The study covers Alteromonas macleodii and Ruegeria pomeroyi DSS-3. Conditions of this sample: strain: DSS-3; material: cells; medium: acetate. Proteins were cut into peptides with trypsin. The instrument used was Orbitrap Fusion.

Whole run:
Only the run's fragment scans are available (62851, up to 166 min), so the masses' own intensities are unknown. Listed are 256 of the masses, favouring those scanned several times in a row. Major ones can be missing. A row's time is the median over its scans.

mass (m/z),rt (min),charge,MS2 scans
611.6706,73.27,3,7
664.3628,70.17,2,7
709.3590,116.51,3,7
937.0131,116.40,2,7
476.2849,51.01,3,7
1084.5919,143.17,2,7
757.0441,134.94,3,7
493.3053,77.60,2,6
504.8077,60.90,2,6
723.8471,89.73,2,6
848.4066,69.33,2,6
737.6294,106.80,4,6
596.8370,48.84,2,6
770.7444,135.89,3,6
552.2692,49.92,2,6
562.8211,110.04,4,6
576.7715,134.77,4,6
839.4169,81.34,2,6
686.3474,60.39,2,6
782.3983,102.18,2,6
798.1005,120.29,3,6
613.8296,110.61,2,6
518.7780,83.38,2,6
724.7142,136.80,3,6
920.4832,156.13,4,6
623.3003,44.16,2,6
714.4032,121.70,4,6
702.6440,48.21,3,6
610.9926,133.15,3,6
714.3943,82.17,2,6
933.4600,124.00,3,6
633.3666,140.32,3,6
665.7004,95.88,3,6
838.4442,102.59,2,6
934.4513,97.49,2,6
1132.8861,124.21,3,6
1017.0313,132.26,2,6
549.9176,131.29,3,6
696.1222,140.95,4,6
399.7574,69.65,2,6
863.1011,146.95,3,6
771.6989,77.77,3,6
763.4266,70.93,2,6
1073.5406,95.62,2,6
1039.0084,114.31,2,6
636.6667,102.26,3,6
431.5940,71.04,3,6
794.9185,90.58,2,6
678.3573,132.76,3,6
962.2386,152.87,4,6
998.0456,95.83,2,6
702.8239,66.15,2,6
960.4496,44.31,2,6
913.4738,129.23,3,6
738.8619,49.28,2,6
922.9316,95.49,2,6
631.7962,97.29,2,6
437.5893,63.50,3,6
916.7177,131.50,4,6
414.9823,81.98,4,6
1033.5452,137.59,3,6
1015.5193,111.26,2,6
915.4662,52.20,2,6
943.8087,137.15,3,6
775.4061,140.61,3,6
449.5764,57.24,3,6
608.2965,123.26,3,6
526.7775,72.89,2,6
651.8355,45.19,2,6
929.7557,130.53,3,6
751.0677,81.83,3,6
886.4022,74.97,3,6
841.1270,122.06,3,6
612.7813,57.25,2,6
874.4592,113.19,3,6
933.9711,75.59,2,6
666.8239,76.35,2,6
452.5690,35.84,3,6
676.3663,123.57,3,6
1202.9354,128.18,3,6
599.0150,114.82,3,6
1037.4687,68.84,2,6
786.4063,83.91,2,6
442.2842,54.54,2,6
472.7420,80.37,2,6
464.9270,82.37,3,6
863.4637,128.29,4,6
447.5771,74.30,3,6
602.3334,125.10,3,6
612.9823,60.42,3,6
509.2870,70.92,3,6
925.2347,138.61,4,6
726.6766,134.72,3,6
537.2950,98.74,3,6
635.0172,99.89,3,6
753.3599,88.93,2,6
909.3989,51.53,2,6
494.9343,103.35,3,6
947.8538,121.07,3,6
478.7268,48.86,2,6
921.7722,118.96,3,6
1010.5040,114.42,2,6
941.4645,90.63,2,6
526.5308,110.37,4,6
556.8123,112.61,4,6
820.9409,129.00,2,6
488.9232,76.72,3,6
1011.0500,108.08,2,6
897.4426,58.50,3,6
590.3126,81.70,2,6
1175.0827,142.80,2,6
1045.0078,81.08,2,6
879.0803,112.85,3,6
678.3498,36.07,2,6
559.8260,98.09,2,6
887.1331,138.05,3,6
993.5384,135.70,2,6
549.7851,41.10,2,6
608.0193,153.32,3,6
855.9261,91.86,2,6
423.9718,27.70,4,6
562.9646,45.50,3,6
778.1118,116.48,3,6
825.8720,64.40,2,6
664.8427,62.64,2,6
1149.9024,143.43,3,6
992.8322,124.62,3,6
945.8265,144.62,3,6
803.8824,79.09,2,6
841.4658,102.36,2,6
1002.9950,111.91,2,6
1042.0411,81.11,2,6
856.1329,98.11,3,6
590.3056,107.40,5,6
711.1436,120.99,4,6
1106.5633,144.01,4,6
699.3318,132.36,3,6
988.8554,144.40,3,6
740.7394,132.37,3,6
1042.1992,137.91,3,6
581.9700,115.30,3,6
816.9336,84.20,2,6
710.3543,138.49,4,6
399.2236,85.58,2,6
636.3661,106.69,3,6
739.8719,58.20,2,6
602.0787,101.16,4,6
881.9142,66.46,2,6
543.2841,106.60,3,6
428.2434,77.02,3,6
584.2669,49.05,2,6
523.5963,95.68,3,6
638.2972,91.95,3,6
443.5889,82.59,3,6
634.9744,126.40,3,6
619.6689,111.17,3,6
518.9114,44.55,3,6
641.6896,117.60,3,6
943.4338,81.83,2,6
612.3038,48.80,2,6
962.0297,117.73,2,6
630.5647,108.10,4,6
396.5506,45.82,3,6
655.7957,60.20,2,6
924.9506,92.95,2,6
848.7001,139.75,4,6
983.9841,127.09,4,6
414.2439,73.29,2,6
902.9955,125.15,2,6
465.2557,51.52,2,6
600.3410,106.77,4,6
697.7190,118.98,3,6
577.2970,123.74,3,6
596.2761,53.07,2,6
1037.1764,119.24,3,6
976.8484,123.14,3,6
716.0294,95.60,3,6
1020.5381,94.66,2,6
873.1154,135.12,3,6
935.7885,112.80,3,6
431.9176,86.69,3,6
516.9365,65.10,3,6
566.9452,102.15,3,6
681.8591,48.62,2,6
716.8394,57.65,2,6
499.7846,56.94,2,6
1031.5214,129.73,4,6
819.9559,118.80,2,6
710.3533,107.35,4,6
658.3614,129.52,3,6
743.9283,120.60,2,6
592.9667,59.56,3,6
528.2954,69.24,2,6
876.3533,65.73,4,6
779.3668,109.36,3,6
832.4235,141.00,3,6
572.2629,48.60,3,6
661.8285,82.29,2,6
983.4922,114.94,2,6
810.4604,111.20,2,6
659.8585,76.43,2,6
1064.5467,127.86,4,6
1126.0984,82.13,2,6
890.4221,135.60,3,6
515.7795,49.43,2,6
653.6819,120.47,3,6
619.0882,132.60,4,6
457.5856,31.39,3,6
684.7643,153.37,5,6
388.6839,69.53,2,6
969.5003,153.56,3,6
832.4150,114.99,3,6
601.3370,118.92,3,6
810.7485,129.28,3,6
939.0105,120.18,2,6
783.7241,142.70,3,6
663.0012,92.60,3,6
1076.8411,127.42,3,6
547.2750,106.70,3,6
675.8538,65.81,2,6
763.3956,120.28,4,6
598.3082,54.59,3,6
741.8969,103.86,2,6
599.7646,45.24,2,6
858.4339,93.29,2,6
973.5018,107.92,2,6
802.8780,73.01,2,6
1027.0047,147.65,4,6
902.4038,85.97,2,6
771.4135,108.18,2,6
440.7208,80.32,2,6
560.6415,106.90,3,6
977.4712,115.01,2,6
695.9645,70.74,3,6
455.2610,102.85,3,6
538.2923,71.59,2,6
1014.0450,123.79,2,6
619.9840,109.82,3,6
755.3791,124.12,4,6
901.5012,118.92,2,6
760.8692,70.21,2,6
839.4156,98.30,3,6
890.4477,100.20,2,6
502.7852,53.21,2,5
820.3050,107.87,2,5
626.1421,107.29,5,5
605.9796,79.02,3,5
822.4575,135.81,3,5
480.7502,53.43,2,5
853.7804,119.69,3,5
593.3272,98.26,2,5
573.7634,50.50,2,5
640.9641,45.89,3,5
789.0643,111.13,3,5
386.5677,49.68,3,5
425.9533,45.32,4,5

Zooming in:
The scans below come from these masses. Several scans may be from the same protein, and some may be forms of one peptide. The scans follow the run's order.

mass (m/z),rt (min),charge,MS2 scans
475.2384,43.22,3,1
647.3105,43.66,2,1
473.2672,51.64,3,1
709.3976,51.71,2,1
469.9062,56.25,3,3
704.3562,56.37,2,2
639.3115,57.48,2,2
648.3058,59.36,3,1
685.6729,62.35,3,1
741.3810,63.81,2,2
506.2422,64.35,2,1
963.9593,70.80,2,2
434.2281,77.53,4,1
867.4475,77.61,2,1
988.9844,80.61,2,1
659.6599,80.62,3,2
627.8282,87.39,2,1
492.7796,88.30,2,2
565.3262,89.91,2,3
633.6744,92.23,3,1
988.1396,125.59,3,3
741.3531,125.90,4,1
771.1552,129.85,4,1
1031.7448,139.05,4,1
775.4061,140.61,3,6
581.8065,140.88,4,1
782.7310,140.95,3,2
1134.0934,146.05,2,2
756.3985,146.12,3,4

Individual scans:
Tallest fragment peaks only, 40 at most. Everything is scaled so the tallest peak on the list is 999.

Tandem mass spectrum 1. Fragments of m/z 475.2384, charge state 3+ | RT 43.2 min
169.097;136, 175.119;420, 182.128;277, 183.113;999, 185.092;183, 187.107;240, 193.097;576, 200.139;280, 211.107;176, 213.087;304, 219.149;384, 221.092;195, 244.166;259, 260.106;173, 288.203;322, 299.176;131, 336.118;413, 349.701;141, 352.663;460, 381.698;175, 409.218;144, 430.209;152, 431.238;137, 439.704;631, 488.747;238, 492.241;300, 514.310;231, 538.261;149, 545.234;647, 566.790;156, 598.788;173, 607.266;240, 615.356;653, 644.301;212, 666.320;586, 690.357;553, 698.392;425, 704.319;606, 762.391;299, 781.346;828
Shortlist:
1) QVGYDVM[Oxidation]TNRPK: secure, 99%
From: Xanthine dehydrogenase family protein, large subunit (SPOA0414, Q5LKG7)
Ion assignments: 200.139 -> a2; 211.107 -> b2-17; 244.166 -> y2; 299.176 -> y5-18(2+); 336.118 -> GYD internal; 349.701 -> y6-64(2+); 381.698 -> y6(2+); 430.209 -> b4-18; 431.238 -> y7(2+); 488.747 -> y8(2+); 514.310 -> y4; 545.234 -> b5-18; 566.790 -> y10-64(2+); 598.788 -> y10(2+); 615.356 -> y5; 644.301 -> b6-18; 698.392 -> y6-64; 762.391 -> y6

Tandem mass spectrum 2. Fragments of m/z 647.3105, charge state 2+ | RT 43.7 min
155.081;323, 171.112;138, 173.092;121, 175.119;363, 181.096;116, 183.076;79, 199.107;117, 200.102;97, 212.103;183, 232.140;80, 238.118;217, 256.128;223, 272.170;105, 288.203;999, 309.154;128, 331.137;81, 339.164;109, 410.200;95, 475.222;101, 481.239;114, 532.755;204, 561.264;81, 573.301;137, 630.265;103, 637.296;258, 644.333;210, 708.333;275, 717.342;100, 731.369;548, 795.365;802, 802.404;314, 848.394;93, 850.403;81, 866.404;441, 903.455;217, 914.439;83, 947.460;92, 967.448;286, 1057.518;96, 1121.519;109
Shortlist:
1) ATGPTASASM[Oxidation]DIR: secure, 99%
From: Xanthine dehydrogenase family protein, large subunit (SPOA0414, Q5LKG7)
Ion assignments: 155.081 -> b2-18; 171.112 -> PT-28 internal; 173.092 -> b2; 175.119 -> y1; 181.096 -> PT-18 internal; 199.107 -> PT internal; 212.103 -> b3-18; 238.118 -> TGP-18 internal; 256.128 -> TGP internal; 288.203 -> y2; 309.154 -> b4-18; 410.200 -> b5-18; 475.222 -> y9-18(2+); 481.239 -> b6-18; 532.755 -> y10(2+); 561.264 -> y11(2+); 573.301 -> y5-64; 637.296 -> y5; 644.333 -> y6-64; 708.333 -> y6; 731.369 -> y7-64; 795.365 -> y7; 802.404 -> y8-64; 848.394 -> y8-18; 866.404 -> y8; 903.455 -> y9-64; 967.448 -> y9; 1121.519 -> y11

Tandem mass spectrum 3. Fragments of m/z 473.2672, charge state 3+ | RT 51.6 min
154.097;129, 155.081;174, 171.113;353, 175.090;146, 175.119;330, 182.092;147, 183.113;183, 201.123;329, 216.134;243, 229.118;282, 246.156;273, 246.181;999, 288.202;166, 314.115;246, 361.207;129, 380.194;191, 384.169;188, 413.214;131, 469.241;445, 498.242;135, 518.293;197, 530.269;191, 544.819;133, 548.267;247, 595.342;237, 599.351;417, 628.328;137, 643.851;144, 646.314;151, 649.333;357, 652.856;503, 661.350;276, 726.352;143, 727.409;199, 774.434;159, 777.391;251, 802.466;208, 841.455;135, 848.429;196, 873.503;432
Shortlist:
1) IDTSKAEALKDVK: secure, 99%
From: Xanthine dehydrogenase family protein, large subunit (SPOA0414, Q5LKG7)
Ion assignments: 201.123 -> a2; 229.118 -> b2; 246.181 -> y2; 361.207 -> y3; 544.819 -> y10(2+); 595.342 -> y11(2+); 643.851 -> y12-18(2+); 652.856 -> y12(2+); 802.466 -> y7; 873.503 -> y8

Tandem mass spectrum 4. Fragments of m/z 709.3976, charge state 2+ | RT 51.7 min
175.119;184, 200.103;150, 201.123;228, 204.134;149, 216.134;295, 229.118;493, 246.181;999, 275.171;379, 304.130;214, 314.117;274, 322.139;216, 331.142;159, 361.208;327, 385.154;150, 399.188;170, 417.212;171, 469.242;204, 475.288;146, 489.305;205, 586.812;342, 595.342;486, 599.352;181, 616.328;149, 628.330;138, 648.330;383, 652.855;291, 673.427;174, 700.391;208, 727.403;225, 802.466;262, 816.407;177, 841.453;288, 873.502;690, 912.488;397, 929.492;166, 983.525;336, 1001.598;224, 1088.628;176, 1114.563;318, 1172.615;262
The same neutral mass as scan 3, in a different charge state and at about the same time. Shared peaks include that scan's b2, y2, y3, y7, y8, y11(2+) and y12(2+).
Shortlist:
1) IDTSKAEALKDVK: secure, 99%
From: Xanthine dehydrogenase family protein, large subunit (SPOA0414, Q5LKG7)
Ion assignments: 201.123 -> a2; 216.134 -> SK internal; 229.118 -> b2; 246.181 -> y2; 361.208 -> y3; 399.188 -> b4-18; 489.305 -> y4; 586.812 -> b11(2+); 595.342 -> y11(2+); 616.328 -> b6; 652.855 -> y12(2+); 673.427 -> y6; 700.391 -> p-18(2+); 802.466 -> y7; 816.407 -> b8; 873.502 -> y8; 929.492 -> b9; 1001.598 -> y9; 1088.628 -> y10; 1172.615 -> b11

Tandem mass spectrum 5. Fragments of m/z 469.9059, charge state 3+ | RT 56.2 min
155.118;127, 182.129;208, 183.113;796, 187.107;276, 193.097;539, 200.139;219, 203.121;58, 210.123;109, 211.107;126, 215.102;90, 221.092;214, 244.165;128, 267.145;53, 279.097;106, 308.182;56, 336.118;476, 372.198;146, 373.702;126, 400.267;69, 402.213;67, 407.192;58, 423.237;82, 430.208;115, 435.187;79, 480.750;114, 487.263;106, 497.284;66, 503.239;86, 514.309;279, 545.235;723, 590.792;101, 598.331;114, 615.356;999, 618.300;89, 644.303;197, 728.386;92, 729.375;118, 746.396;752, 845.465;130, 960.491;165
Against scan 1, this peptide measures about 16.00 Da lighter. The peaks in common include that scan's y2, y4 and y5. Moved by the same mass, divided by the ion's charge: scan 1's y6 to 746.396, y6(2+) to 373.702, y7(2+) to 423.237, y8(2+) to 480.750, y10(2+) to 590.792.
Shortlist:
1) QVGYDVMTNRPK: secure, 99%
From: Xanthine dehydrogenase family protein, large subunit (SPOA0414, Q5LKG7)
Ion assignments: 187.107 -> DV-28 internal; 193.097 -> GY-28 internal; 200.139 -> a2; 210.123 -> b2-18; 211.107 -> b2-17; 215.102 -> DV internal; 221.092 -> GY internal; 244.165 -> y2; 267.145 -> b3-18; 279.097 -> YD internal; 308.182 -> y5(2+); 336.118 -> GYD internal; 372.198 -> TNR internal; 373.702 -> y6(2+); 400.267 -> y3; 423.237 -> y7(2+); 430.208 -> b4-18; 435.187 -> VGYD internal; 480.750 -> y8(2+); 497.284 -> y4-17; 503.239 -> MTNR internal; 514.309 -> y4; 545.235 -> b5-18; 590.792 -> y10(2+); 598.331 -> y5-17; 615.356 -> y5; 644.303 -> b6-18; 728.386 -> y6-18; 729.375 -> y6-17; 746.396 -> y6; 845.465 -> y7; 960.491 -> y8

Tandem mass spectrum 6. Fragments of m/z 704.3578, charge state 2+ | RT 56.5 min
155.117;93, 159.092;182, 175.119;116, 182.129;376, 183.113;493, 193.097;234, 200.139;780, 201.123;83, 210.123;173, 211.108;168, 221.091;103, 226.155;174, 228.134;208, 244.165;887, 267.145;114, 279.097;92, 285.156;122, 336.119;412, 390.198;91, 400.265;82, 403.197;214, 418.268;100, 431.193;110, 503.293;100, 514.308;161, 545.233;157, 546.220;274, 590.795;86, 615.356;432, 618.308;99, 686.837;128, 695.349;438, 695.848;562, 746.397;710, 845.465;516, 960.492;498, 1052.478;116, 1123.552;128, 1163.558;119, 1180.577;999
The same neutral mass as scan 5, at another charge and at about the same time. The peaks in common include that scan's y2, y3, y4, y5, y6, y7, y8 and y10(2+).
Shortlist:
1) QVGYDVMTNRPK: secure, 99%
From: Xanthine dehydrogenase family protein, large subunit (SPOA0414, Q5LKG7)
Ion assignments: 193.097 -> GY-28 internal; 200.139 -> a2; 210.123 -> b2-18; 211.108 -> b2-17; 221.091 -> GY internal; 226.155 -> y2-18; 228.134 -> b2; 244.165 -> y2; 267.145 -> b3-18; 279.097 -> YD internal; 285.156 -> b3; 336.119 -> GYD internal; 400.265 -> y3; 431.193 -> b4-17; 514.308 -> y4; 545.233 -> b5-18; 546.220 -> b5-17; 590.795 -> y10(2+); 615.356 -> y5; 695.349 -> p-18(2+); 695.848 -> p-17(2+); 746.397 -> y6; 845.465 -> y7; 960.492 -> y8; 1123.552 -> y9; 1163.558 -> y10-17; 1180.577 -> y10

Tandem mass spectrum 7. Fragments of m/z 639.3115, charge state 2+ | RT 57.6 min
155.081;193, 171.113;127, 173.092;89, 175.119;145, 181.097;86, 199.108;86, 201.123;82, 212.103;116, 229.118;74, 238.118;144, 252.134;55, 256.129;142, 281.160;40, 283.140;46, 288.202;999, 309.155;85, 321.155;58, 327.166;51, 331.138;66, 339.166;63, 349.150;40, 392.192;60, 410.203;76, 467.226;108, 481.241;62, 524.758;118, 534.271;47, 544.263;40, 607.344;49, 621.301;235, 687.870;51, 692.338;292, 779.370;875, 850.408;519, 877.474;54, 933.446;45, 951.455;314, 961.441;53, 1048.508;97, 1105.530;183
Against scan 2, the neutral mass is about 16.00 Da lighter. Recurring here: that scan's b2, y1 and y2. Shifted by that mass: that scan's y5 to 621.301, y6 to 692.338, y7 to 779.370, y8 to 850.408, y9 to 951.455.
Shortlist:
1) ATGPTASASMDIR: secure, 99%
From: Xanthine dehydrogenase family protein, large subunit (SPOA0414, Q5LKG7)
Ion assignments: 155.081 -> b2-18; 171.113 -> PT-28 internal; 173.092 -> b2; 175.119 -> y1; 181.097 -> PT-18 internal; 199.108 -> PT internal; 201.123 -> DI-28 internal; 212.103 -> b3-18; 229.118 -> DI internal; 238.118 -> TGP-18 internal; 256.129 -> TGP internal; 288.202 -> y2; 309.155 -> b4-18; 327.166 -> b4; 410.203 -> b5-18; 467.226 -> y9-18(2+); 481.241 -> b6-18; 524.758 -> y10(2+); 534.271 -> y4; 544.263 -> y11-18(2+); 621.301 -> y5; 692.338 -> y6; 779.370 -> y7; 850.408 -> y8; 933.446 -> y9-18; 951.455 -> y9; 1048.508 -> y10; 1105.530 -> y11

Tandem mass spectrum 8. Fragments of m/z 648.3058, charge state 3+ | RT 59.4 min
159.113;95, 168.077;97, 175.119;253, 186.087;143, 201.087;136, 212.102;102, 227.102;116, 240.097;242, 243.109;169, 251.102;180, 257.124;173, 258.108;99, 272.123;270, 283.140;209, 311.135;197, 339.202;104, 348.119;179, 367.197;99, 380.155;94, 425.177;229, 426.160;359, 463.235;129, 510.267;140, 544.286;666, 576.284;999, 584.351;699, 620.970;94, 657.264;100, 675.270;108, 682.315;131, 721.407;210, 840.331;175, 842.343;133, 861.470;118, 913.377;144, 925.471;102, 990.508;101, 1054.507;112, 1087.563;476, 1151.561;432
Shortlist:
1) QGAADYSVPEGM[Oxidation]HPNVVR: probable, 90%
From: Xanthine dehydrogenase family protein, large subunit (SPOA0414, Q5LKG7)
Ion assignments: 168.077 -> b2-18; 175.119 -> y1; 186.087 -> b2; 212.102 -> PN internal; 227.102 -> PE internal; 240.097 -> b3-17; 251.102 -> YS internal; 257.124 -> b3; 258.108 -> AAD internal; 311.135 -> b4-17; 425.177 -> b5-18; 426.160 -> b5-17; 463.235 -> y8(2+); 544.286 -> y10-64(2+); 576.284 -> y10(2+); 584.351 -> y5; 675.270 -> b7-18; 721.407 -> y6; 861.470 -> y8-64; 925.471 -> y8; 990.508 -> y9-64; 1054.507 -> y9; 1087.563 -> y10-64; 1151.561 -> y10
Probably mixed in: EAALAC[Carbamidomethyl]GDGPIHS, 2+, precursor 649.29. Ions: 201.087 -> b2; 243.109 -> y2; 272.123 -> b3; 510.267 -> y5; 682.315 -> y7; 842.343 -> y8; 913.377 -> y9

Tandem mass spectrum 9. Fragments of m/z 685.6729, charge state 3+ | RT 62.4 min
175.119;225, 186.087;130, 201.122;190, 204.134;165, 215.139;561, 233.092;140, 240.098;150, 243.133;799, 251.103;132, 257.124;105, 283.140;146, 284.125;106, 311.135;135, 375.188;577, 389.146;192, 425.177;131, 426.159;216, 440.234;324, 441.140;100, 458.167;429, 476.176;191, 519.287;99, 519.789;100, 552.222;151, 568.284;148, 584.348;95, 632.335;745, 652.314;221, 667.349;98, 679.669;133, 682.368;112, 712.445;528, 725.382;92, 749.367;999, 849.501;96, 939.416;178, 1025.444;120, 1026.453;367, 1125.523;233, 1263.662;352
Relative to scan 8, the neutral mass is about 112.10 Da heavier. Recurring here: that scan's b2 and b3. Shifted by that mass, divided by the ion's charge: scan 8's y8(2+) to 519.287 (y9(2+) here), y10 to 1263.662 (y11 here), y10(2+) to 632.335 (y11(2+) here).
Shortlist:
1) QGAADYSVPEGMHPNVVRK: probable, 90%
From: Xanthine dehydrogenase family protein, large subunit (SPOA0414, Q5LKG7)
Ion assignments: 186.087 -> b2; 240.098 -> b3-17; 257.124 -> b3; 284.125 -> PEG internal; 311.135 -> b4-17; 425.177 -> b5-18; 426.159 -> b5-17; 519.287 -> y9(2+); 519.789 -> y9(2+) isotope; 552.222 -> PEGMH internal; 632.335 -> y11(2+); 679.669 -> p-18(3+); 712.445 -> y6; 725.382 -> y13(2+); 849.501 -> y7; 1263.662 -> y11

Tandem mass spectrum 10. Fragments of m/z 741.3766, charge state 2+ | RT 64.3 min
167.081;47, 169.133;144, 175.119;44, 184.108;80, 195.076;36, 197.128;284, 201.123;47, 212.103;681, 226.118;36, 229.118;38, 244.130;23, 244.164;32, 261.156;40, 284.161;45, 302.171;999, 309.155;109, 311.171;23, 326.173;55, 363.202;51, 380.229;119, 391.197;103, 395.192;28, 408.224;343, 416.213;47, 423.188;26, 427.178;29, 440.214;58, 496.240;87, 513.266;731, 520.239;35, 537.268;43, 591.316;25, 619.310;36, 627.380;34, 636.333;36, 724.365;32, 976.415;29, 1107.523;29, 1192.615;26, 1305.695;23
Shortlist: unidentified

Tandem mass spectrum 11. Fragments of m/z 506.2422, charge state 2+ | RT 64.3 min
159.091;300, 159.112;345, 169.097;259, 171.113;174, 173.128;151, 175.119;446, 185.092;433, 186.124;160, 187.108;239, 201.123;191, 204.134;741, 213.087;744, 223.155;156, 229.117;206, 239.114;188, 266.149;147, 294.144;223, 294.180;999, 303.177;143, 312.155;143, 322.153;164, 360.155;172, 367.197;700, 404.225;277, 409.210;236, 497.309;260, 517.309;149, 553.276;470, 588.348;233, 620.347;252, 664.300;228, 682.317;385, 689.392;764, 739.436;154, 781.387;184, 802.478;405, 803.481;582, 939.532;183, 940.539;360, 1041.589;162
Shortlist:
1) ETVEWYGK: secure, 99%
From: Glyoxalase family protein (SPO0680, Q5LVM0)
Ion assignments: 159.091 -> imm W; 186.124 -> y2-18; 187.108 -> y2-17; 204.134 -> y2; 213.087 -> b2-18; 312.155 -> b3-18; 367.197 -> y3; 553.276 -> y4; 682.317 -> y5; 781.387 -> y6

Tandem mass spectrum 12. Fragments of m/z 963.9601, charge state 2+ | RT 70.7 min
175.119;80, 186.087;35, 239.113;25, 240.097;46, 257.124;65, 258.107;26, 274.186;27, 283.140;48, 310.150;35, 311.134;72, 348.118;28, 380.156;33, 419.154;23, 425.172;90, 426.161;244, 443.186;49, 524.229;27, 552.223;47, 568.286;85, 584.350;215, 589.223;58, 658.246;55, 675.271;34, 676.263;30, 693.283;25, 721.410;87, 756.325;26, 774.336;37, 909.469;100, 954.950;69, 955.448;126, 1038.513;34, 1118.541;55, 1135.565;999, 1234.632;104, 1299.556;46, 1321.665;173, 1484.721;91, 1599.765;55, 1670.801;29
Relative to scan 8, the neutral mass is about 15.99 Da lighter. Recurring here: scan 8's b2, b3, y1, y5 and y6. Shifted by that mass, divided by the ion's charge: that scan's y8 to 909.469, y9 to 1038.513, y10 to 1135.565, y10(2+) to 568.286.
Shortlist:
1) QGAADYSVPEGMHPNVVR: secure, 99%
From: Xanthine dehydrogenase family protein, large subunit (SPOA0414, Q5LKG7)
Ion assignments: 175.119 -> y1; 186.087 -> b2; 239.113 -> b3-18; 240.097 -> b3-17; 257.124 -> b3; 258.107 -> AAD internal; 274.186 -> y2; 310.150 -> b4-18; 311.134 -> b4-17; 426.161 -> b5-17; 443.186 -> b5; 552.223 -> PEGMH internal; 568.286 -> y10(2+); 584.350 -> y5; 589.223 -> b6-17; 675.271 -> b7-18; 693.283 -> b7; 721.410 -> y6; 774.336 -> b8-18; 909.469 -> y8; 954.950 -> p-18(2+); 955.448 -> p-17(2+); 1038.513 -> y9; 1118.541 -> y10-17; 1135.565 -> y10; 1234.632 -> y11; 1321.665 -> y12; 1484.721 -> y13; 1599.765 -> y14; 1670.801 -> y15

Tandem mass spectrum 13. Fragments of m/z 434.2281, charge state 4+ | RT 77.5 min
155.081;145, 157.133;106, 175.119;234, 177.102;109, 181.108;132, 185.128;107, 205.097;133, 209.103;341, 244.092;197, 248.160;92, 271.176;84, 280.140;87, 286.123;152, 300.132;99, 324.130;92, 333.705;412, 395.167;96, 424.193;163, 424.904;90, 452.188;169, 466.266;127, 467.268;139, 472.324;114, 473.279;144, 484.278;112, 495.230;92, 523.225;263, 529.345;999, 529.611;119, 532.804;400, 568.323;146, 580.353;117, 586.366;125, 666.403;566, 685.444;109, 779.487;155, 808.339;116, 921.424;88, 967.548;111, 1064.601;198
Shortlist:
1) FGADAHAPGMLHGAILR: secure, 99%
From: Xanthine dehydrogenase family protein, large subunit (SPOA0414, Q5LKG7)
Ion assignments: 155.081 -> PG internal; 157.133 -> AI-28 internal; 175.119 -> y1; 177.102 -> a2; 181.108 -> AH-28 internal; 185.128 -> AI internal; 205.097 -> b2; 209.103 -> AH internal; 244.092 -> GAD internal; 271.176 -> y2-17; 280.140 -> AHA internal; 286.123 -> PGM internal; 300.132 -> b6(2+); 324.130 -> DAH internal; 333.705 -> y6(2+); 395.167 -> ADAH internal; 424.904 -> y12(3+); 472.324 -> y4; 484.278 -> y9(2+); 529.345 -> y5; 529.611 -> y16(3+); 532.804 -> y10(2+); 568.323 -> y11(2+); 666.403 -> y6; 779.487 -> y7; 967.548 -> y9; 1064.601 -> y10

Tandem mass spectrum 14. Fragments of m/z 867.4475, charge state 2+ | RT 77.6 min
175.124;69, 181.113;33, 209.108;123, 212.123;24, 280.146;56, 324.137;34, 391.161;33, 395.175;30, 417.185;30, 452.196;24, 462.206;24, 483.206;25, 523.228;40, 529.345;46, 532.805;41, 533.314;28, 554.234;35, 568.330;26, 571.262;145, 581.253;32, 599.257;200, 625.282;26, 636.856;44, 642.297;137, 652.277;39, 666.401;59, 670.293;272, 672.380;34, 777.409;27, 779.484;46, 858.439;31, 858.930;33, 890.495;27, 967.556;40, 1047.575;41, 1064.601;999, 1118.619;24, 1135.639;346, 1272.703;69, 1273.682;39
Same neutral mass as scan 13, in a different charge state and at about the same time. Recurring here: scan 13's y5, y6, y7, y9, y10, y10(2+) and y11(2+).
Shortlist:
1) FGADAHAPGMLHGAILR: secure, 99%
From: Xanthine dehydrogenase family protein, large subunit (SPOA0414, Q5LKG7)
Ion assignments: 391.161 -> b4; 462.206 -> b5; 529.345 -> y5; 532.805 -> y10(2+); 568.330 -> y11(2+); 571.262 -> a6; 581.253 -> b6-18; 599.257 -> b6; 636.856 -> y12(2+); 642.297 -> a7; 652.277 -> b7-18; 666.401 -> y6; 670.293 -> b7; 672.380 -> y13(2+); 779.484 -> y7; 858.439 -> p-18(2+); 858.930 -> p-17(2+); 967.556 -> y9; 1047.575 -> y10-17; 1064.601 -> y10; 1118.619 -> y11-17; 1135.639 -> y11; 1272.703 -> y12

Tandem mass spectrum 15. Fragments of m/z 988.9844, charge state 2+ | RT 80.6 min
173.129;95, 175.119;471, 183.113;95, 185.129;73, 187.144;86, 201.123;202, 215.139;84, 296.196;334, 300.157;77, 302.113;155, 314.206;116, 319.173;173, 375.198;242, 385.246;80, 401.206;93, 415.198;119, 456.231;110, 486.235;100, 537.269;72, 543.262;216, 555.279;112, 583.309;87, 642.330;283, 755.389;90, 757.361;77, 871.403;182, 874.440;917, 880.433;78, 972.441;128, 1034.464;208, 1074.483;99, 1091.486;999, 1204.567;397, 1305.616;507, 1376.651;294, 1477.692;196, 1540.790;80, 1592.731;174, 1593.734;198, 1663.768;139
Shortlist:
1) VTIADTATLGYNDVSHGSR: secure, 99%
From: Xanthine dehydrogenase family protein, large subunit (SPOA0414, Q5LKG7)
Ion assignments: 173.129 -> a2; 175.119 -> y1; 183.113 -> b2-18; 185.129 -> IA internal; 187.144 -> TI-28 internal; 201.123 -> b2; 215.139 -> TI internal; 296.196 -> b3-18; 300.157 -> IAD internal; 314.206 -> b3; 319.173 -> y3; 385.246 -> b4; 401.206 -> TIAD internal; 456.231 -> y4; 543.262 -> y5; 583.309 -> b6-18; 642.330 -> y6; 755.389 -> b8-18; 757.361 -> y7; 871.403 -> y8; 1034.464 -> y9; 1091.486 -> y10; 1204.567 -> y11; 1305.616 -> y12; 1376.651 -> y13; 1477.692 -> y14; 1592.731 -> y15; 1593.734 -> y15 isotope; 1663.768 -> y16

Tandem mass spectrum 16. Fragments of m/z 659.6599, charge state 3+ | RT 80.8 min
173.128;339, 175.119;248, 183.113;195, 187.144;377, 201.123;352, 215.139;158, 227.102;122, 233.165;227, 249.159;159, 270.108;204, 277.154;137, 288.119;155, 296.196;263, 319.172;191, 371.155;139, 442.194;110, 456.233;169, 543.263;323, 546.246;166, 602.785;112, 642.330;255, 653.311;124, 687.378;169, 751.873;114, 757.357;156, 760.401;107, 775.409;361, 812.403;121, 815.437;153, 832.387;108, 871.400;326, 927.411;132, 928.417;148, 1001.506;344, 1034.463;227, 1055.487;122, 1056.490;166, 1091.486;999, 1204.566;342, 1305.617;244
Same neutral mass as scan 15, in a different charge state and at about the same time. Shared peaks include that scan's y5, y6, y7, y8, y9, y10, y11 and y12.
Shortlist:
1) VTIADTATLGYNDVSHGSR: secure, 99%
From: Xanthine dehydrogenase family protein, large subunit (SPOA0414, Q5LKG7)
Ion assignments: 173.128 -> a2; 175.119 -> y1; 183.113 -> b2-18; 187.144 -> TI-28 internal; 201.123 -> b2; 215.139 -> TI internal; 270.108 -> ADT-18 internal; 288.119 -> ADT internal; 296.196 -> b3-18; 319.172 -> y3; 456.233 -> y4; 543.263 -> y5; 546.246 -> y10(2+); 602.785 -> y11(2+); 642.330 -> y6; 653.311 -> y12(2+); 757.357 -> y7; 832.387 -> y16(2+); 871.400 -> y8; 1034.463 -> y9; 1091.486 -> y10; 1204.566 -> y11; 1305.617 -> y12

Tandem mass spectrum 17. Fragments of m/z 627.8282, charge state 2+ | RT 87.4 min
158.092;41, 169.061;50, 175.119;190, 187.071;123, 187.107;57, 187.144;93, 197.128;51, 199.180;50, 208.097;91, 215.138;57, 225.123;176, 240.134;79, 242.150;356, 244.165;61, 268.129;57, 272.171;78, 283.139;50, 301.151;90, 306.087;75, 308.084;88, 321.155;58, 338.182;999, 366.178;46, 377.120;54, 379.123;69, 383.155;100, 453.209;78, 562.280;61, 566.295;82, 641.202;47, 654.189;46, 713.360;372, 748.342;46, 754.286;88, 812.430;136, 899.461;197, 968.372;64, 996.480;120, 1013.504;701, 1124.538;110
Shortlist:
1) LQNSVFLDYR: secure, 99%
From: Xanthine dehydrogenase family protein, large subunit (SPOA0414, Q5LKG7)
Ion assignments: 158.092 -> y1-17; 175.119 -> y1; 187.107 -> SV internal; 225.123 -> b2-17; 242.150 -> b2; 283.139 -> NSV-18 internal; 301.151 -> NSV internal; 321.155 -> y2-17; 338.182 -> y2; 453.209 -> y3; 562.280 -> y9-18(2+); 566.295 -> y4; 713.360 -> y5; 812.430 -> y6; 899.461 -> y7; 996.480 -> y8-17; 1013.504 -> y8; 1124.538 -> y9-17

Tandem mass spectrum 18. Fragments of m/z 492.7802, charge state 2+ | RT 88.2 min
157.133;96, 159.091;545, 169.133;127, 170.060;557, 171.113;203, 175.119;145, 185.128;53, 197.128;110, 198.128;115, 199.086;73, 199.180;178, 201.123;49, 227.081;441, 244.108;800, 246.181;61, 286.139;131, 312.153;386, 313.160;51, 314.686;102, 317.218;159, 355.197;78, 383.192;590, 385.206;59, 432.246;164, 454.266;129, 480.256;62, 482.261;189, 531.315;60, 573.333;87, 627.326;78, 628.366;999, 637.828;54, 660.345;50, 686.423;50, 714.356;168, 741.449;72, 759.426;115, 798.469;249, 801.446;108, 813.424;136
Shortlist:
1) WGIPVDAVK: secure, 99%
From: Xanthine dehydrogenase family protein, large subunit (SPOA0414, Q5LKG7)
Ion assignments: 159.091 -> imm W; 169.133 -> PV-28 internal; 171.113 -> GI internal; 197.128 -> PV internal; 244.108 -> b2; 246.181 -> y2; 286.139 -> VDA internal; 312.153 -> PVD internal; 314.686 -> y6(2+); 317.218 -> y3; 383.192 -> PVDA internal; 385.206 -> VDAV internal; 432.246 -> y4; 482.261 -> PVDAV internal; 531.315 -> y5; 628.366 -> y6; 741.449 -> y7; 798.469 -> y8

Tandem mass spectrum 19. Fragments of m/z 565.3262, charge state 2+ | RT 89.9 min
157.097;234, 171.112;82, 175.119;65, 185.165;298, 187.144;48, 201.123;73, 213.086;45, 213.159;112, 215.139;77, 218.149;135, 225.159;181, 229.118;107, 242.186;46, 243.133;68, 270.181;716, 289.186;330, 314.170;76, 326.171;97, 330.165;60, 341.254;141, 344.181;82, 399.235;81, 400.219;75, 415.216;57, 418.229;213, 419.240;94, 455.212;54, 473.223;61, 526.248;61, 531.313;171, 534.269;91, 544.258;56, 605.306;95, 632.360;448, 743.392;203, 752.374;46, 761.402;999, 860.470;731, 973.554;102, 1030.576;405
Shortlist:
1) VGLVETLEAAK: secure, 99%
From: Xanthine dehydrogenase family protein, large subunit (SPOA0414, Q5LKG7)
Ion assignments: 157.097 -> b2; 171.112 -> GL internal; 185.165 -> LV-28 internal; 187.144 -> TL-28 internal; 201.123 -> y2-17; 213.159 -> LV internal; 215.139 -> TL internal; 218.149 -> y2; 229.118 -> VE internal; 242.186 -> a3; 243.133 -> LE internal; 270.181 -> b3; 289.186 -> y3; 314.170 -> LEA internal; 326.171 -> ETL-18 internal; 330.165 -> VET internal; 344.181 -> ETL internal; 400.219 -> y4-18; 415.216 -> TLEA internal; 418.229 -> y4; 473.223 -> ETLE internal; 531.313 -> y5; 632.360 -> y6; 743.392 -> y7-18; 761.402 -> y7; 860.470 -> y8; 973.554 -> y9; 1030.576 -> y10

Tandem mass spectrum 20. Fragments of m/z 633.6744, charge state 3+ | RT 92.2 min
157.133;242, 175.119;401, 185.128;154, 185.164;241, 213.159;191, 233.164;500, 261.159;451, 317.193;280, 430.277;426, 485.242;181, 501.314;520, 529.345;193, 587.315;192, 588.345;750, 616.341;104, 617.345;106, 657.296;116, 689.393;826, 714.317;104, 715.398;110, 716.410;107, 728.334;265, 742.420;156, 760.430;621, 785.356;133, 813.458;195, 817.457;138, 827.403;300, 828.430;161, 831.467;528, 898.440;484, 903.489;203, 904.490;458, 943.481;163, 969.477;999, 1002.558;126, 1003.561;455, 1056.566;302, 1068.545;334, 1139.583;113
Shortlist:
1) ALYDGHAVAAVAATSALAAR: secure, 99%
From: Xanthine dehydrogenase family protein, large subunit (SPOA0414, Q5LKG7)
Ion assignments: 157.133 -> a2; 175.119 -> y1; 185.128 -> b2; 317.193 -> y3; 430.277 -> y4; 485.242 -> b10(2+); 501.314 -> y5; 588.345 -> y6; 657.296 -> b6; 689.393 -> y7; 728.334 -> b7; 742.420 -> y8-18; 760.430 -> y8; 813.458 -> y9-18; 827.403 -> b8; 831.467 -> y9; 898.440 -> b9; 969.477 -> b10; 1068.545 -> b11; 1139.583 -> b12

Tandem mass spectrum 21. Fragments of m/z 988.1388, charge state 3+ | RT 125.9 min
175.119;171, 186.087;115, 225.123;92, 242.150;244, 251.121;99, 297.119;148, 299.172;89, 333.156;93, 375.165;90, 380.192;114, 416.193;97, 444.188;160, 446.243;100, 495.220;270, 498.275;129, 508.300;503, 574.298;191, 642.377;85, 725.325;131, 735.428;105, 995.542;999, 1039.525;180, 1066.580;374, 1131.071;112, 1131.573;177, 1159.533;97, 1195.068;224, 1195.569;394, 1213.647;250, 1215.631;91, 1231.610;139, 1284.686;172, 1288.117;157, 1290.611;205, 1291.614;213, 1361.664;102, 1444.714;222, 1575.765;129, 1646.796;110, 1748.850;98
Shortlist:
1) LQGGAFPGGPADFTAMC[Carbamidomethyl]AFAPYNLPHVR: probable, 90%
From: Xanthine dehydrogenase family protein, large subunit (SPOA0414, Q5LKG7)
Ion assignments: 175.119 -> y1; 186.087 -> QG internal; 225.123 -> b2-17; 242.150 -> b2; 299.172 -> b3; 333.156 -> GGAF internal; 375.165 -> PYN internal; 380.192 -> PGGPA internal; 495.220 -> PGGPAD internal; 498.275 -> y8(2+); 508.300 -> y4; 574.298 -> b6; 735.428 -> y6; 995.542 -> y8; 1066.580 -> y9; 1195.068 -> y22(2+); 1195.569 -> y22(2+) isotope; 1213.647 -> y10; 1284.686 -> y11; 1444.714 -> y12; 1575.765 -> y13; 1646.796 -> y14

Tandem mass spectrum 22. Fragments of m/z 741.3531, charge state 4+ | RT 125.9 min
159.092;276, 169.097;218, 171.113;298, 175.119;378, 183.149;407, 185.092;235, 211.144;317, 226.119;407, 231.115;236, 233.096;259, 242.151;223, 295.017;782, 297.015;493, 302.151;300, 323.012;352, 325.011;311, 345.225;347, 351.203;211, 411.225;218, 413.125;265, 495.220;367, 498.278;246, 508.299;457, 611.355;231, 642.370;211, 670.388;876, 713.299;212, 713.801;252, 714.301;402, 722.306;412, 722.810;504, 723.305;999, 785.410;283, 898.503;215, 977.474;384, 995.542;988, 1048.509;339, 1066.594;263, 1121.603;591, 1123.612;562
Same neutral mass as scan 21, in a different charge state and at about the same time. The peaks in common include scan 21's b2, y1, y4, y8, y8(2+) and y9.
Shortlist:
1) LQGGAFPGGPADFTAMC[Carbamidomethyl]AFAPYNLPHVR: uncertain, 60%
From: Xanthine dehydrogenase family protein, large subunit (SPOA0414, Q5LKG7), if the peptide is right
Ion assignments: 175.119 -> y1; 242.151 -> b2; 498.278 -> y8(2+); 508.299 -> y4; 898.503 -> y7; 995.542 -> y8; 1066.594 -> y9

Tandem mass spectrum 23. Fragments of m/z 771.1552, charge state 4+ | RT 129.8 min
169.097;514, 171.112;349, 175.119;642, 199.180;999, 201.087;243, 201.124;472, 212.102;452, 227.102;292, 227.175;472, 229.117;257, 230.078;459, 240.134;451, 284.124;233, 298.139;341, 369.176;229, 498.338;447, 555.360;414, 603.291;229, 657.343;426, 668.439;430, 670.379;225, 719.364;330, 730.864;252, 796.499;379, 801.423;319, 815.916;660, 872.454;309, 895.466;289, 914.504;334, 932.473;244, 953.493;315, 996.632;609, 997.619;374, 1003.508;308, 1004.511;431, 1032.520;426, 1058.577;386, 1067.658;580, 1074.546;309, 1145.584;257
Shortlist:
1) LIEVDYEVLPHVTDVDKAMLMDAPVIR: probable, 90%
From: Xanthine dehydrogenase family protein, large subunit (SPOA0414, Q5LKG7)
Ion assignments: 175.119 -> y1; 199.180 -> a2; 227.175 -> b2; 284.124 -> DAP internal; 555.360 -> y5; 670.379 -> y6; 801.423 -> y7; 914.504 -> y8; 1004.511 -> y18(2+); 1074.546 -> b9
Probably mixed in: DLPAAAANVMNLWR, 2+, precursor 771.40. Ions: 229.117 -> b2; 719.364 -> y5; 932.473 -> y7; 1003.508 -> y8; 1145.584 -> y10

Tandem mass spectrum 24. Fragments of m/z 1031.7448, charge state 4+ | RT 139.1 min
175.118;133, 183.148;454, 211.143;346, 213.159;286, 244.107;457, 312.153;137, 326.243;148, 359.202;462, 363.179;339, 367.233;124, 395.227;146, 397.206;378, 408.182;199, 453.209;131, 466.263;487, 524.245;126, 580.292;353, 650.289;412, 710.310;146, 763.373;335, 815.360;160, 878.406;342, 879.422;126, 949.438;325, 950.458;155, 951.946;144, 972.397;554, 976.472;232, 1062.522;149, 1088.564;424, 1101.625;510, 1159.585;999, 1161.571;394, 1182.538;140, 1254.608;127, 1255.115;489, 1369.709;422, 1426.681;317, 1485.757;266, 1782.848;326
Shortlist:
1) WGIPVDAVKWENGC[Carbamidomethyl]AVPSGPNAGEFDPLPLADITADMGR picked at isotope +1: outside chance, 35%
2) WGIPVDAVKWEN[Deamidated]GC[Carbamidomethyl]AVPSGPNAGEFDPLPLADITADMGR: outside chance, 30%
3) WGIPVDAVKWENGC[Carbamidomethyl]AVPSGPN[Deamidated]AGEFDPLPLADITADMGR: outside chance, 25%
From: Xanthine dehydrogenase family protein, large subunit (SPOA0414, Q5LKG7)
Ion assignments, taking the likeliest candidate: 175.118 -> y1; 244.107 -> b2; 312.153 -> PVD internal; 363.179 -> y3; 367.233 -> GIPV internal; 397.206 -> PLAD internal; 453.209 -> PSGPN internal; 524.245 -> PSGPNA internal; 580.292 -> y11(2+); 650.289 -> y6; 763.373 -> y7; 878.406 -> y8; 949.438 -> y9; 1062.522 -> y10; 1159.585 -> y11; 1369.709 -> y13; 1782.848 -> b16

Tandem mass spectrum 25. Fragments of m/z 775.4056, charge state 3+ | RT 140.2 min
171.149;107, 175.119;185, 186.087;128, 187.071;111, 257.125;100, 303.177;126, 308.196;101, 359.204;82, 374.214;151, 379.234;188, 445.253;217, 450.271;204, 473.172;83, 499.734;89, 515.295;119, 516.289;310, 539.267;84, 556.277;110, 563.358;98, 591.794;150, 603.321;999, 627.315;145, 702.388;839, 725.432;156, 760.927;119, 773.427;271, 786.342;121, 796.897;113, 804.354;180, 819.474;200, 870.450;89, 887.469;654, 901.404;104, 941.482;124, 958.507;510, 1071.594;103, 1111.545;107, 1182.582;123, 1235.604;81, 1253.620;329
Shortlist:
1) GVGETSIC[Carbamidomethyl]PPLAAIANAVSAAAGAR: secure, 99%
From: Xanthine dehydrogenase family protein, large subunit (SPOA0414, Q5LKG7)
Ion assignments: 175.119 -> y1; 186.087 -> AN internal; 187.071 -> GE internal; 257.125 -> ANA internal; 303.177 -> y3; 308.196 -> PPL internal; 374.214 -> y4; 379.234 -> PPLA internal; 445.253 -> y5; 450.271 -> PPLAA internal; 516.289 -> y6; 563.358 -> PPLAAI internal; 603.321 -> y7; 702.388 -> y8; 760.927 -> y17(2+); 773.427 -> y9; 786.342 -> b8-18; 804.354 -> b8; 870.450 -> y10-17; 887.469 -> y10; 901.404 -> b9; 941.482 -> y11-17; 958.507 -> y11; 1071.594 -> y12; 1111.545 -> b11; 1182.582 -> b12; 1235.604 -> b13-18; 1253.620 -> b13

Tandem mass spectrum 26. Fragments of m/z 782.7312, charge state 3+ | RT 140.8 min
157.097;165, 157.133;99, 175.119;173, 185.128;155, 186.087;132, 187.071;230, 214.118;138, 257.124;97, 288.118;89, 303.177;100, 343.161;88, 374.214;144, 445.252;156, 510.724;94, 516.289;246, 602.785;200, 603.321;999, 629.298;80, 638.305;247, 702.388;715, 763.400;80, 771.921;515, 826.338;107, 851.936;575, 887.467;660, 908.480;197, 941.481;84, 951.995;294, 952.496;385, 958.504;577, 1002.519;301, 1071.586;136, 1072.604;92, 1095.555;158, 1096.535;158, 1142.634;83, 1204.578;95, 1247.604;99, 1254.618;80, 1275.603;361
Shortlist: unassigned

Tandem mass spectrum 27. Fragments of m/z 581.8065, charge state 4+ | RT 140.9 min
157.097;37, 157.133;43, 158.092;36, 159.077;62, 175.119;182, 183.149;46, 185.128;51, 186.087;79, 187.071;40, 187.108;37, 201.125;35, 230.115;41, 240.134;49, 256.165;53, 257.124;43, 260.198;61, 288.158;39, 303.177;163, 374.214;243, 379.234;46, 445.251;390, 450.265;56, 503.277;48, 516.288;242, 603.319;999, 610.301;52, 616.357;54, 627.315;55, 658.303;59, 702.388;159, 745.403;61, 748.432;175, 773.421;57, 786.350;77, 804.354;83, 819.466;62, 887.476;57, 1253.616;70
Same neutral mass as scan 25, in a different charge state. Recurring here: that scan's y1, y3, y4, y5, y6, y7, y8 and y9.
Shortlist:
1) GVGETSIC[Carbamidomethyl]PPLAAIANAVSAAAGAR: secure, 99%
From: Xanthine dehydrogenase family protein, large subunit (SPOA0414, Q5LKG7)
Ion assignments: 157.097 -> b2; 157.133 -> LA-28 internal; 158.092 -> y1-17; 159.077 -> SA internal; 175.119 -> y1; 185.128 -> LA internal; 186.087 -> AN internal; 187.071 -> GE internal; 187.108 -> VS internal; 230.115 -> SAA internal; 256.165 -> LAA internal; 257.124 -> ANA internal; 303.177 -> y3; 374.214 -> y4; 379.234 -> PPLA internal; 445.251 -> y5; 516.288 -> y6; 603.319 -> y7; 702.388 -> y8; 773.421 -> y9; 786.350 -> b8-18; 804.354 -> b8; 1253.616 -> b13

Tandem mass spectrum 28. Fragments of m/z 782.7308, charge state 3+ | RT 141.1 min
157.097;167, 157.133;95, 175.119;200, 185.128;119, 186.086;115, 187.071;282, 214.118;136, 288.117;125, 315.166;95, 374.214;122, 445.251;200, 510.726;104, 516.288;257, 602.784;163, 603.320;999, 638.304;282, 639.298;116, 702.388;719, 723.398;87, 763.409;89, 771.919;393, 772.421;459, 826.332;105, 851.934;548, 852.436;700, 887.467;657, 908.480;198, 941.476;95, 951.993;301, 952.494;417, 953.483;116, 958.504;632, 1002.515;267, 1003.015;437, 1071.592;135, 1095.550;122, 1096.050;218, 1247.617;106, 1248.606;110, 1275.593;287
Shortlist: not identified

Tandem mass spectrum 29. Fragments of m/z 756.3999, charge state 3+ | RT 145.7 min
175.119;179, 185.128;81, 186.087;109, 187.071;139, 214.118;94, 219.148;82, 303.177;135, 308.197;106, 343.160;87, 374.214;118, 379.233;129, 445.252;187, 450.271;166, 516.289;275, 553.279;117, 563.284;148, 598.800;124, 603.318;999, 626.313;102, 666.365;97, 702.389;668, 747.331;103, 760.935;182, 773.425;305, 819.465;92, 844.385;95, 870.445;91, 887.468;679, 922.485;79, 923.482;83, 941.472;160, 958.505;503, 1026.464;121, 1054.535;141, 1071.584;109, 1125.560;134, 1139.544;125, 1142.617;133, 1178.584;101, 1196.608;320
Relative to scan 25, the neutral mass is about 57.02 Da lighter. Recurring here: that scan's y6, y7, y8, y9, y10, y11, y12 and y17(2+). Shifted by that mass: scan 25's b8 to 747.331, b9 to 844.385, b12 to 1125.560, b13 to 1196.608.
Shortlist:
1) GVGETSICPPLAAIANAVSAAAGAR: secure, 99%
From: Xanthine dehydrogenase family protein, large subunit (SPOA0414, Q5LKG7)
Ion assignments: 175.119 -> y1; 185.128 -> LA internal; 186.087 -> AN internal; 187.071 -> GE internal; 214.118 -> b3; 303.177 -> y3; 308.197 -> PPL internal; 343.160 -> b4; 374.214 -> y4; 379.233 -> PPLA internal; 445.252 -> y5; 450.271 -> PPLAA internal; 516.289 -> y6; 603.318 -> y7; 626.313 -> b7-18; 702.389 -> y8; 747.331 -> b8; 760.935 -> y17(2+); 773.425 -> y9; 844.385 -> b9; 870.445 -> y10-17; 887.468 -> y10; 941.472 -> y11-17; 958.505 -> y11; 1071.584 -> y12; 1125.560 -> b12; 1142.617 -> y13; 1178.584 -> b13-18; 1196.608 -> b13

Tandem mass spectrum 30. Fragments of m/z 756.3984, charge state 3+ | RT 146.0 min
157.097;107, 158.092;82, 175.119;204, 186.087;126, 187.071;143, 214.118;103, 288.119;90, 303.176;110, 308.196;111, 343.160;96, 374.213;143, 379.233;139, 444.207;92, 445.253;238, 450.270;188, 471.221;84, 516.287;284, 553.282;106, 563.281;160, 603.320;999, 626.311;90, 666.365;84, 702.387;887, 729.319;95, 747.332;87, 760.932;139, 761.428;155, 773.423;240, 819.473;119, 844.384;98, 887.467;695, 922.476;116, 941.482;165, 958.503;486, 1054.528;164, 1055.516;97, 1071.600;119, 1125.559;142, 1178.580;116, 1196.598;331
The same precursor as scan 29 and at about the same time. Recurring here: scan 29's y5, y6, y7, y8, y9, y10, y11 and y17(2+).
Shortlist:
1) GVGETSICPPLAAIANAVSAAAGAR: secure, 99%
From: Xanthine dehydrogenase family protein, large subunit (SPOA0414, Q5LKG7)
Ion assignments: 157.097 -> b2; 158.092 -> y1-17; 175.119 -> y1; 186.087 -> AN internal; 187.071 -> GE internal; 214.118 -> b3; 288.119 -> GET internal; 303.176 -> y3; 308.196 -> PPL internal; 343.160 -> b4; 374.213 -> y4; 379.233 -> PPLA internal; 444.207 -> b5; 445.253 -> y5; 450.270 -> PPLAA internal; 516.287 -> y6; 603.320 -> y7; 626.311 -> b7-18; 702.387 -> y8; 729.319 -> b8-18; 747.332 -> b8; 760.932 -> y17(2+); 761.428 -> y17(2+) isotope; 773.423 -> y9; 844.384 -> b9; 887.467 -> y10; 941.482 -> y11-17; 958.503 -> y11; 1054.528 -> b11; 1125.559 -> b12; 1178.580 -> b13-18; 1196.598 -> b13

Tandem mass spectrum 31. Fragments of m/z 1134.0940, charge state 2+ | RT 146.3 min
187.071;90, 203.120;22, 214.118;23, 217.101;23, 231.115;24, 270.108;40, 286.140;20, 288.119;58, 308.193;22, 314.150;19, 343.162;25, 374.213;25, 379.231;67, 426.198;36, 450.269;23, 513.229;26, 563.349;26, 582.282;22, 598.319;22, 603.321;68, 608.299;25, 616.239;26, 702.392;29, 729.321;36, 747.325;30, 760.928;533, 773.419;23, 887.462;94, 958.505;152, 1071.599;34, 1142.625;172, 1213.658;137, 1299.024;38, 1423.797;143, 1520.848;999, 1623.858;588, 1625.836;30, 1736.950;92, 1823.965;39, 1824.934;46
The same neutral mass as scan 30, in a different charge state and at about the same time. The peaks in common include scan 30's b8, y4, y7, y8, y9, y10, y11 and y17(2+).
Shortlist:
1) GVGETSICPPLAAIANAVSAAAGAR: secure, 99%
From: Xanthine dehydrogenase family protein, large subunit (SPOA0414, Q5LKG7)
Ion assignments: 187.071 -> GE internal; 214.118 -> b3; 217.101 -> IC internal; 270.108 -> GET-18 internal; 286.140 -> VGE internal; 288.119 -> GET internal; 308.193 -> PPL internal; 314.150 -> ICP internal; 343.162 -> b4; 374.213 -> y4; 379.231 -> PPLA internal; 426.198 -> b5-18; 450.269 -> PPLAA internal; 513.229 -> b6-18; 563.349 -> PPLAAI internal; 598.319 -> y14-18(2+); 603.321 -> y7; 702.392 -> y8; 729.321 -> b8-18; 747.325 -> b8; 760.928 -> y17(2+); 773.419 -> y9; 887.462 -> y10; 958.505 -> y11; 1071.599 -> y12; 1142.625 -> y13; 1213.658 -> y14; 1423.797 -> y16; 1520.848 -> y17; 1623.858 -> y18; 1736.950 -> y19; 1823.965 -> y20

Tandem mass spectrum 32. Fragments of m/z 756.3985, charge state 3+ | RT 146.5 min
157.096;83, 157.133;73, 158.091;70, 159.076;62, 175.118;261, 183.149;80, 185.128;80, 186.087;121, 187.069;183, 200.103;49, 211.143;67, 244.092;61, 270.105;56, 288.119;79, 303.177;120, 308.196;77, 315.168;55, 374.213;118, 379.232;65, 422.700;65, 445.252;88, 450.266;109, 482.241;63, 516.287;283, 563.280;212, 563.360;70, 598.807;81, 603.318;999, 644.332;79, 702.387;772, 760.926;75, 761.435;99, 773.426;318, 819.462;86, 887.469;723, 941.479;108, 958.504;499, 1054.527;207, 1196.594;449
The same neutral mass as scan 31, at another charge and at about the same time. A modification may sit on another residue here, which would move the fragments between the two sites. Recurring here: scan 31's y4, y7, y8, y9, y10, y11 and y17(2+).
Shortlist:
1) VGETSIC[Carbamidomethyl]PPLAAIANAVSAAAGAR: secure, 99%
From: Xanthine dehydrogenase family protein, large subunit (SPOA0414, Q5LKG7)
Ion assignments: 157.096 -> b2; 157.133 -> LA-28 internal; 158.091 -> y1-17; 159.076 -> SA internal; 175.118 -> y1; 183.149 -> PL-28 internal; 185.128 -> LA internal; 186.087 -> AN internal; 187.069 -> GE internal; 200.103 -> AAG internal; 211.143 -> PL internal; 270.105 -> GET-18 internal; 288.119 -> GET internal; 303.177 -> y3; 308.196 -> PPL internal; 374.213 -> y4; 379.232 -> PPLA internal; 445.252 -> y5; 516.287 -> y6; 603.318 -> y7; 702.387 -> y8; 760.926 -> y17(2+); 761.435 -> y17(2+) isotope; 773.426 -> y9; 887.469 -> y10; 941.479 -> y11-17; 958.504 -> y11; 1054.527 -> b10; 1196.594 -> b12

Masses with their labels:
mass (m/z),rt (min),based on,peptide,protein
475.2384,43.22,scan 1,QVGYDVM[Oxidation]TNRPK,"Xanthine dehydrogenase family protein, large subunit (Q5LKG7)"
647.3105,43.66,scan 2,ATGPTASASM[Oxidation]DIR,"Xanthine dehydrogenase family protein, large subunit (Q5LKG7)"
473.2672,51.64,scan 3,IDTSKAEALKDVK,"Xanthine dehydrogenase family protein, large subunit (Q5LKG7)"
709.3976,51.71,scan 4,IDTSKAEALKDVK,"Xanthine dehydrogenase family protein, large subunit (Q5LKG7)"
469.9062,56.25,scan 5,QVGYDVMTNRPK,"Xanthine dehydrogenase family protein, large subunit (Q5LKG7)"
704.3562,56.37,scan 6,QVGYDVMTNRPK,"Xanthine dehydrogenase family protein, large subunit (Q5LKG7)"
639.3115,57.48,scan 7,ATGPTASASMDIR,"Xanthine dehydrogenase family protein, large subunit (Q5LKG7)"
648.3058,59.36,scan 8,QGAADYSVPEGM[Oxidation]HPNVVR,"Xanthine dehydrogenase family protein, large subunit (Q5LKG7)"
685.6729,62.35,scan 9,QGAADYSVPEGMHPNVVRK,"Xanthine dehydrogenase family protein, large subunit (Q5LKG7)"
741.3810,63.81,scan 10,unknown,-
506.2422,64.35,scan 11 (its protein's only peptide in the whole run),ETVEWYGK,Glyoxalase family protein (Q5LVM0) (rests on one peptide)
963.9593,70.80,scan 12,QGAADYSVPEGMHPNVVR,"Xanthine dehydrogenase family protein, large subunit (Q5LKG7)"
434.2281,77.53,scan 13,FGADAHAPGMLHGAILR,"Xanthine dehydrogenase family protein, large subunit (Q5LKG7)"
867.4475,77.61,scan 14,FGADAHAPGMLHGAILR,"Xanthine dehydrogenase family protein, large subunit (Q5LKG7)"
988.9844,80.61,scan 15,VTIADTATLGYNDVSHGSR,"Xanthine dehydrogenase family protein, large subunit (Q5LKG7)"
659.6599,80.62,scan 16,VTIADTATLGYNDVSHGSR,"Xanthine dehydrogenase family protein, large subunit (Q5LKG7)"
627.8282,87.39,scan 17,LQNSVFLDYR,"Xanthine dehydrogenase family protein, large subunit (Q5LKG7)"
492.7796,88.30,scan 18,WGIPVDAVK,"Xanthine dehydrogenase family protein, large subunit (Q5LKG7)"
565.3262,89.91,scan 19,VGLVETLEAAK,"Xanthine dehydrogenase family protein, large subunit (Q5LKG7)"
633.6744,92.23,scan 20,ALYDGHAVAAVAATSALAAR,"Xanthine dehydrogenase family protein, large subunit (Q5LKG7)"
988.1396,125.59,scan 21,LQGGAFPGGPADFTAMC[Carbamidomethyl]AFAPYNLPHVR,"Xanthine dehydrogenase family protein, large subunit (Q5LKG7)"
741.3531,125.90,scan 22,LQGGAFPGGPADFTAMC[Carbamidomethyl]AFAPYNLPHVR (uncertain),"Xanthine dehydrogenase family protein, large subunit (Q5LKG7), if the peptide is right"
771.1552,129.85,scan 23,LIEVDYEVLPHVTDVDKAMLMDAPVIR,"Xanthine dehydrogenase family protein, large subunit (Q5LKG7)"
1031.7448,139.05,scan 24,WGIPVDAVKWENGC[Carbamidomethyl]AVPSGPNAGEFDPLPLADITADMGR picked at isotope +1 (uncertain),"Xanthine dehydrogenase family protein, large subunit (Q5LKG7)"
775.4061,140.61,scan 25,GVGETSIC[Carbamidomethyl]PPLAAIANAVSAAAGAR,"Xanthine dehydrogenase family protein, large subunit (Q5LKG7)"
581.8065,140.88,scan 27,GVGETSIC[Carbamidomethyl]PPLAAIANAVSAAAGAR,"Xanthine dehydrogenase family protein, large subunit (Q5LKG7)"
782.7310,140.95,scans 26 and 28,unknown,-
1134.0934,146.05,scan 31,GVGETSICPPLAAIANAVSAAAGAR,"Xanthine dehydrogenase family protein, large subunit (Q5LKG7)"
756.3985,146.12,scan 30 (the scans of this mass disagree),GVGETSICPPLAAIANAVSAAAGAR,"Xanthine dehydrogenase family protein, large subunit (Q5LKG7)"

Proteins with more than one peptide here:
- Scans 1, 2, 3, 4, 5, 6, 7, 8, 9, 12, 13, 14, 15, 16, 17, 18, 19, 20, 21, 23, 24, 25, 27, 29, 30, 31 and 32: 16 peptides of Xanthine dehydrogenase family protein, large subunit (SPOA0414, Q5LKG7). These scans cover residues 33-49, 60-72, 107-126, 131-176, 297-309, 327-366, 421-431, 505-523, 551-589, 673-682 and 710-734 of its 753 residues. Scan 22 may belong here too.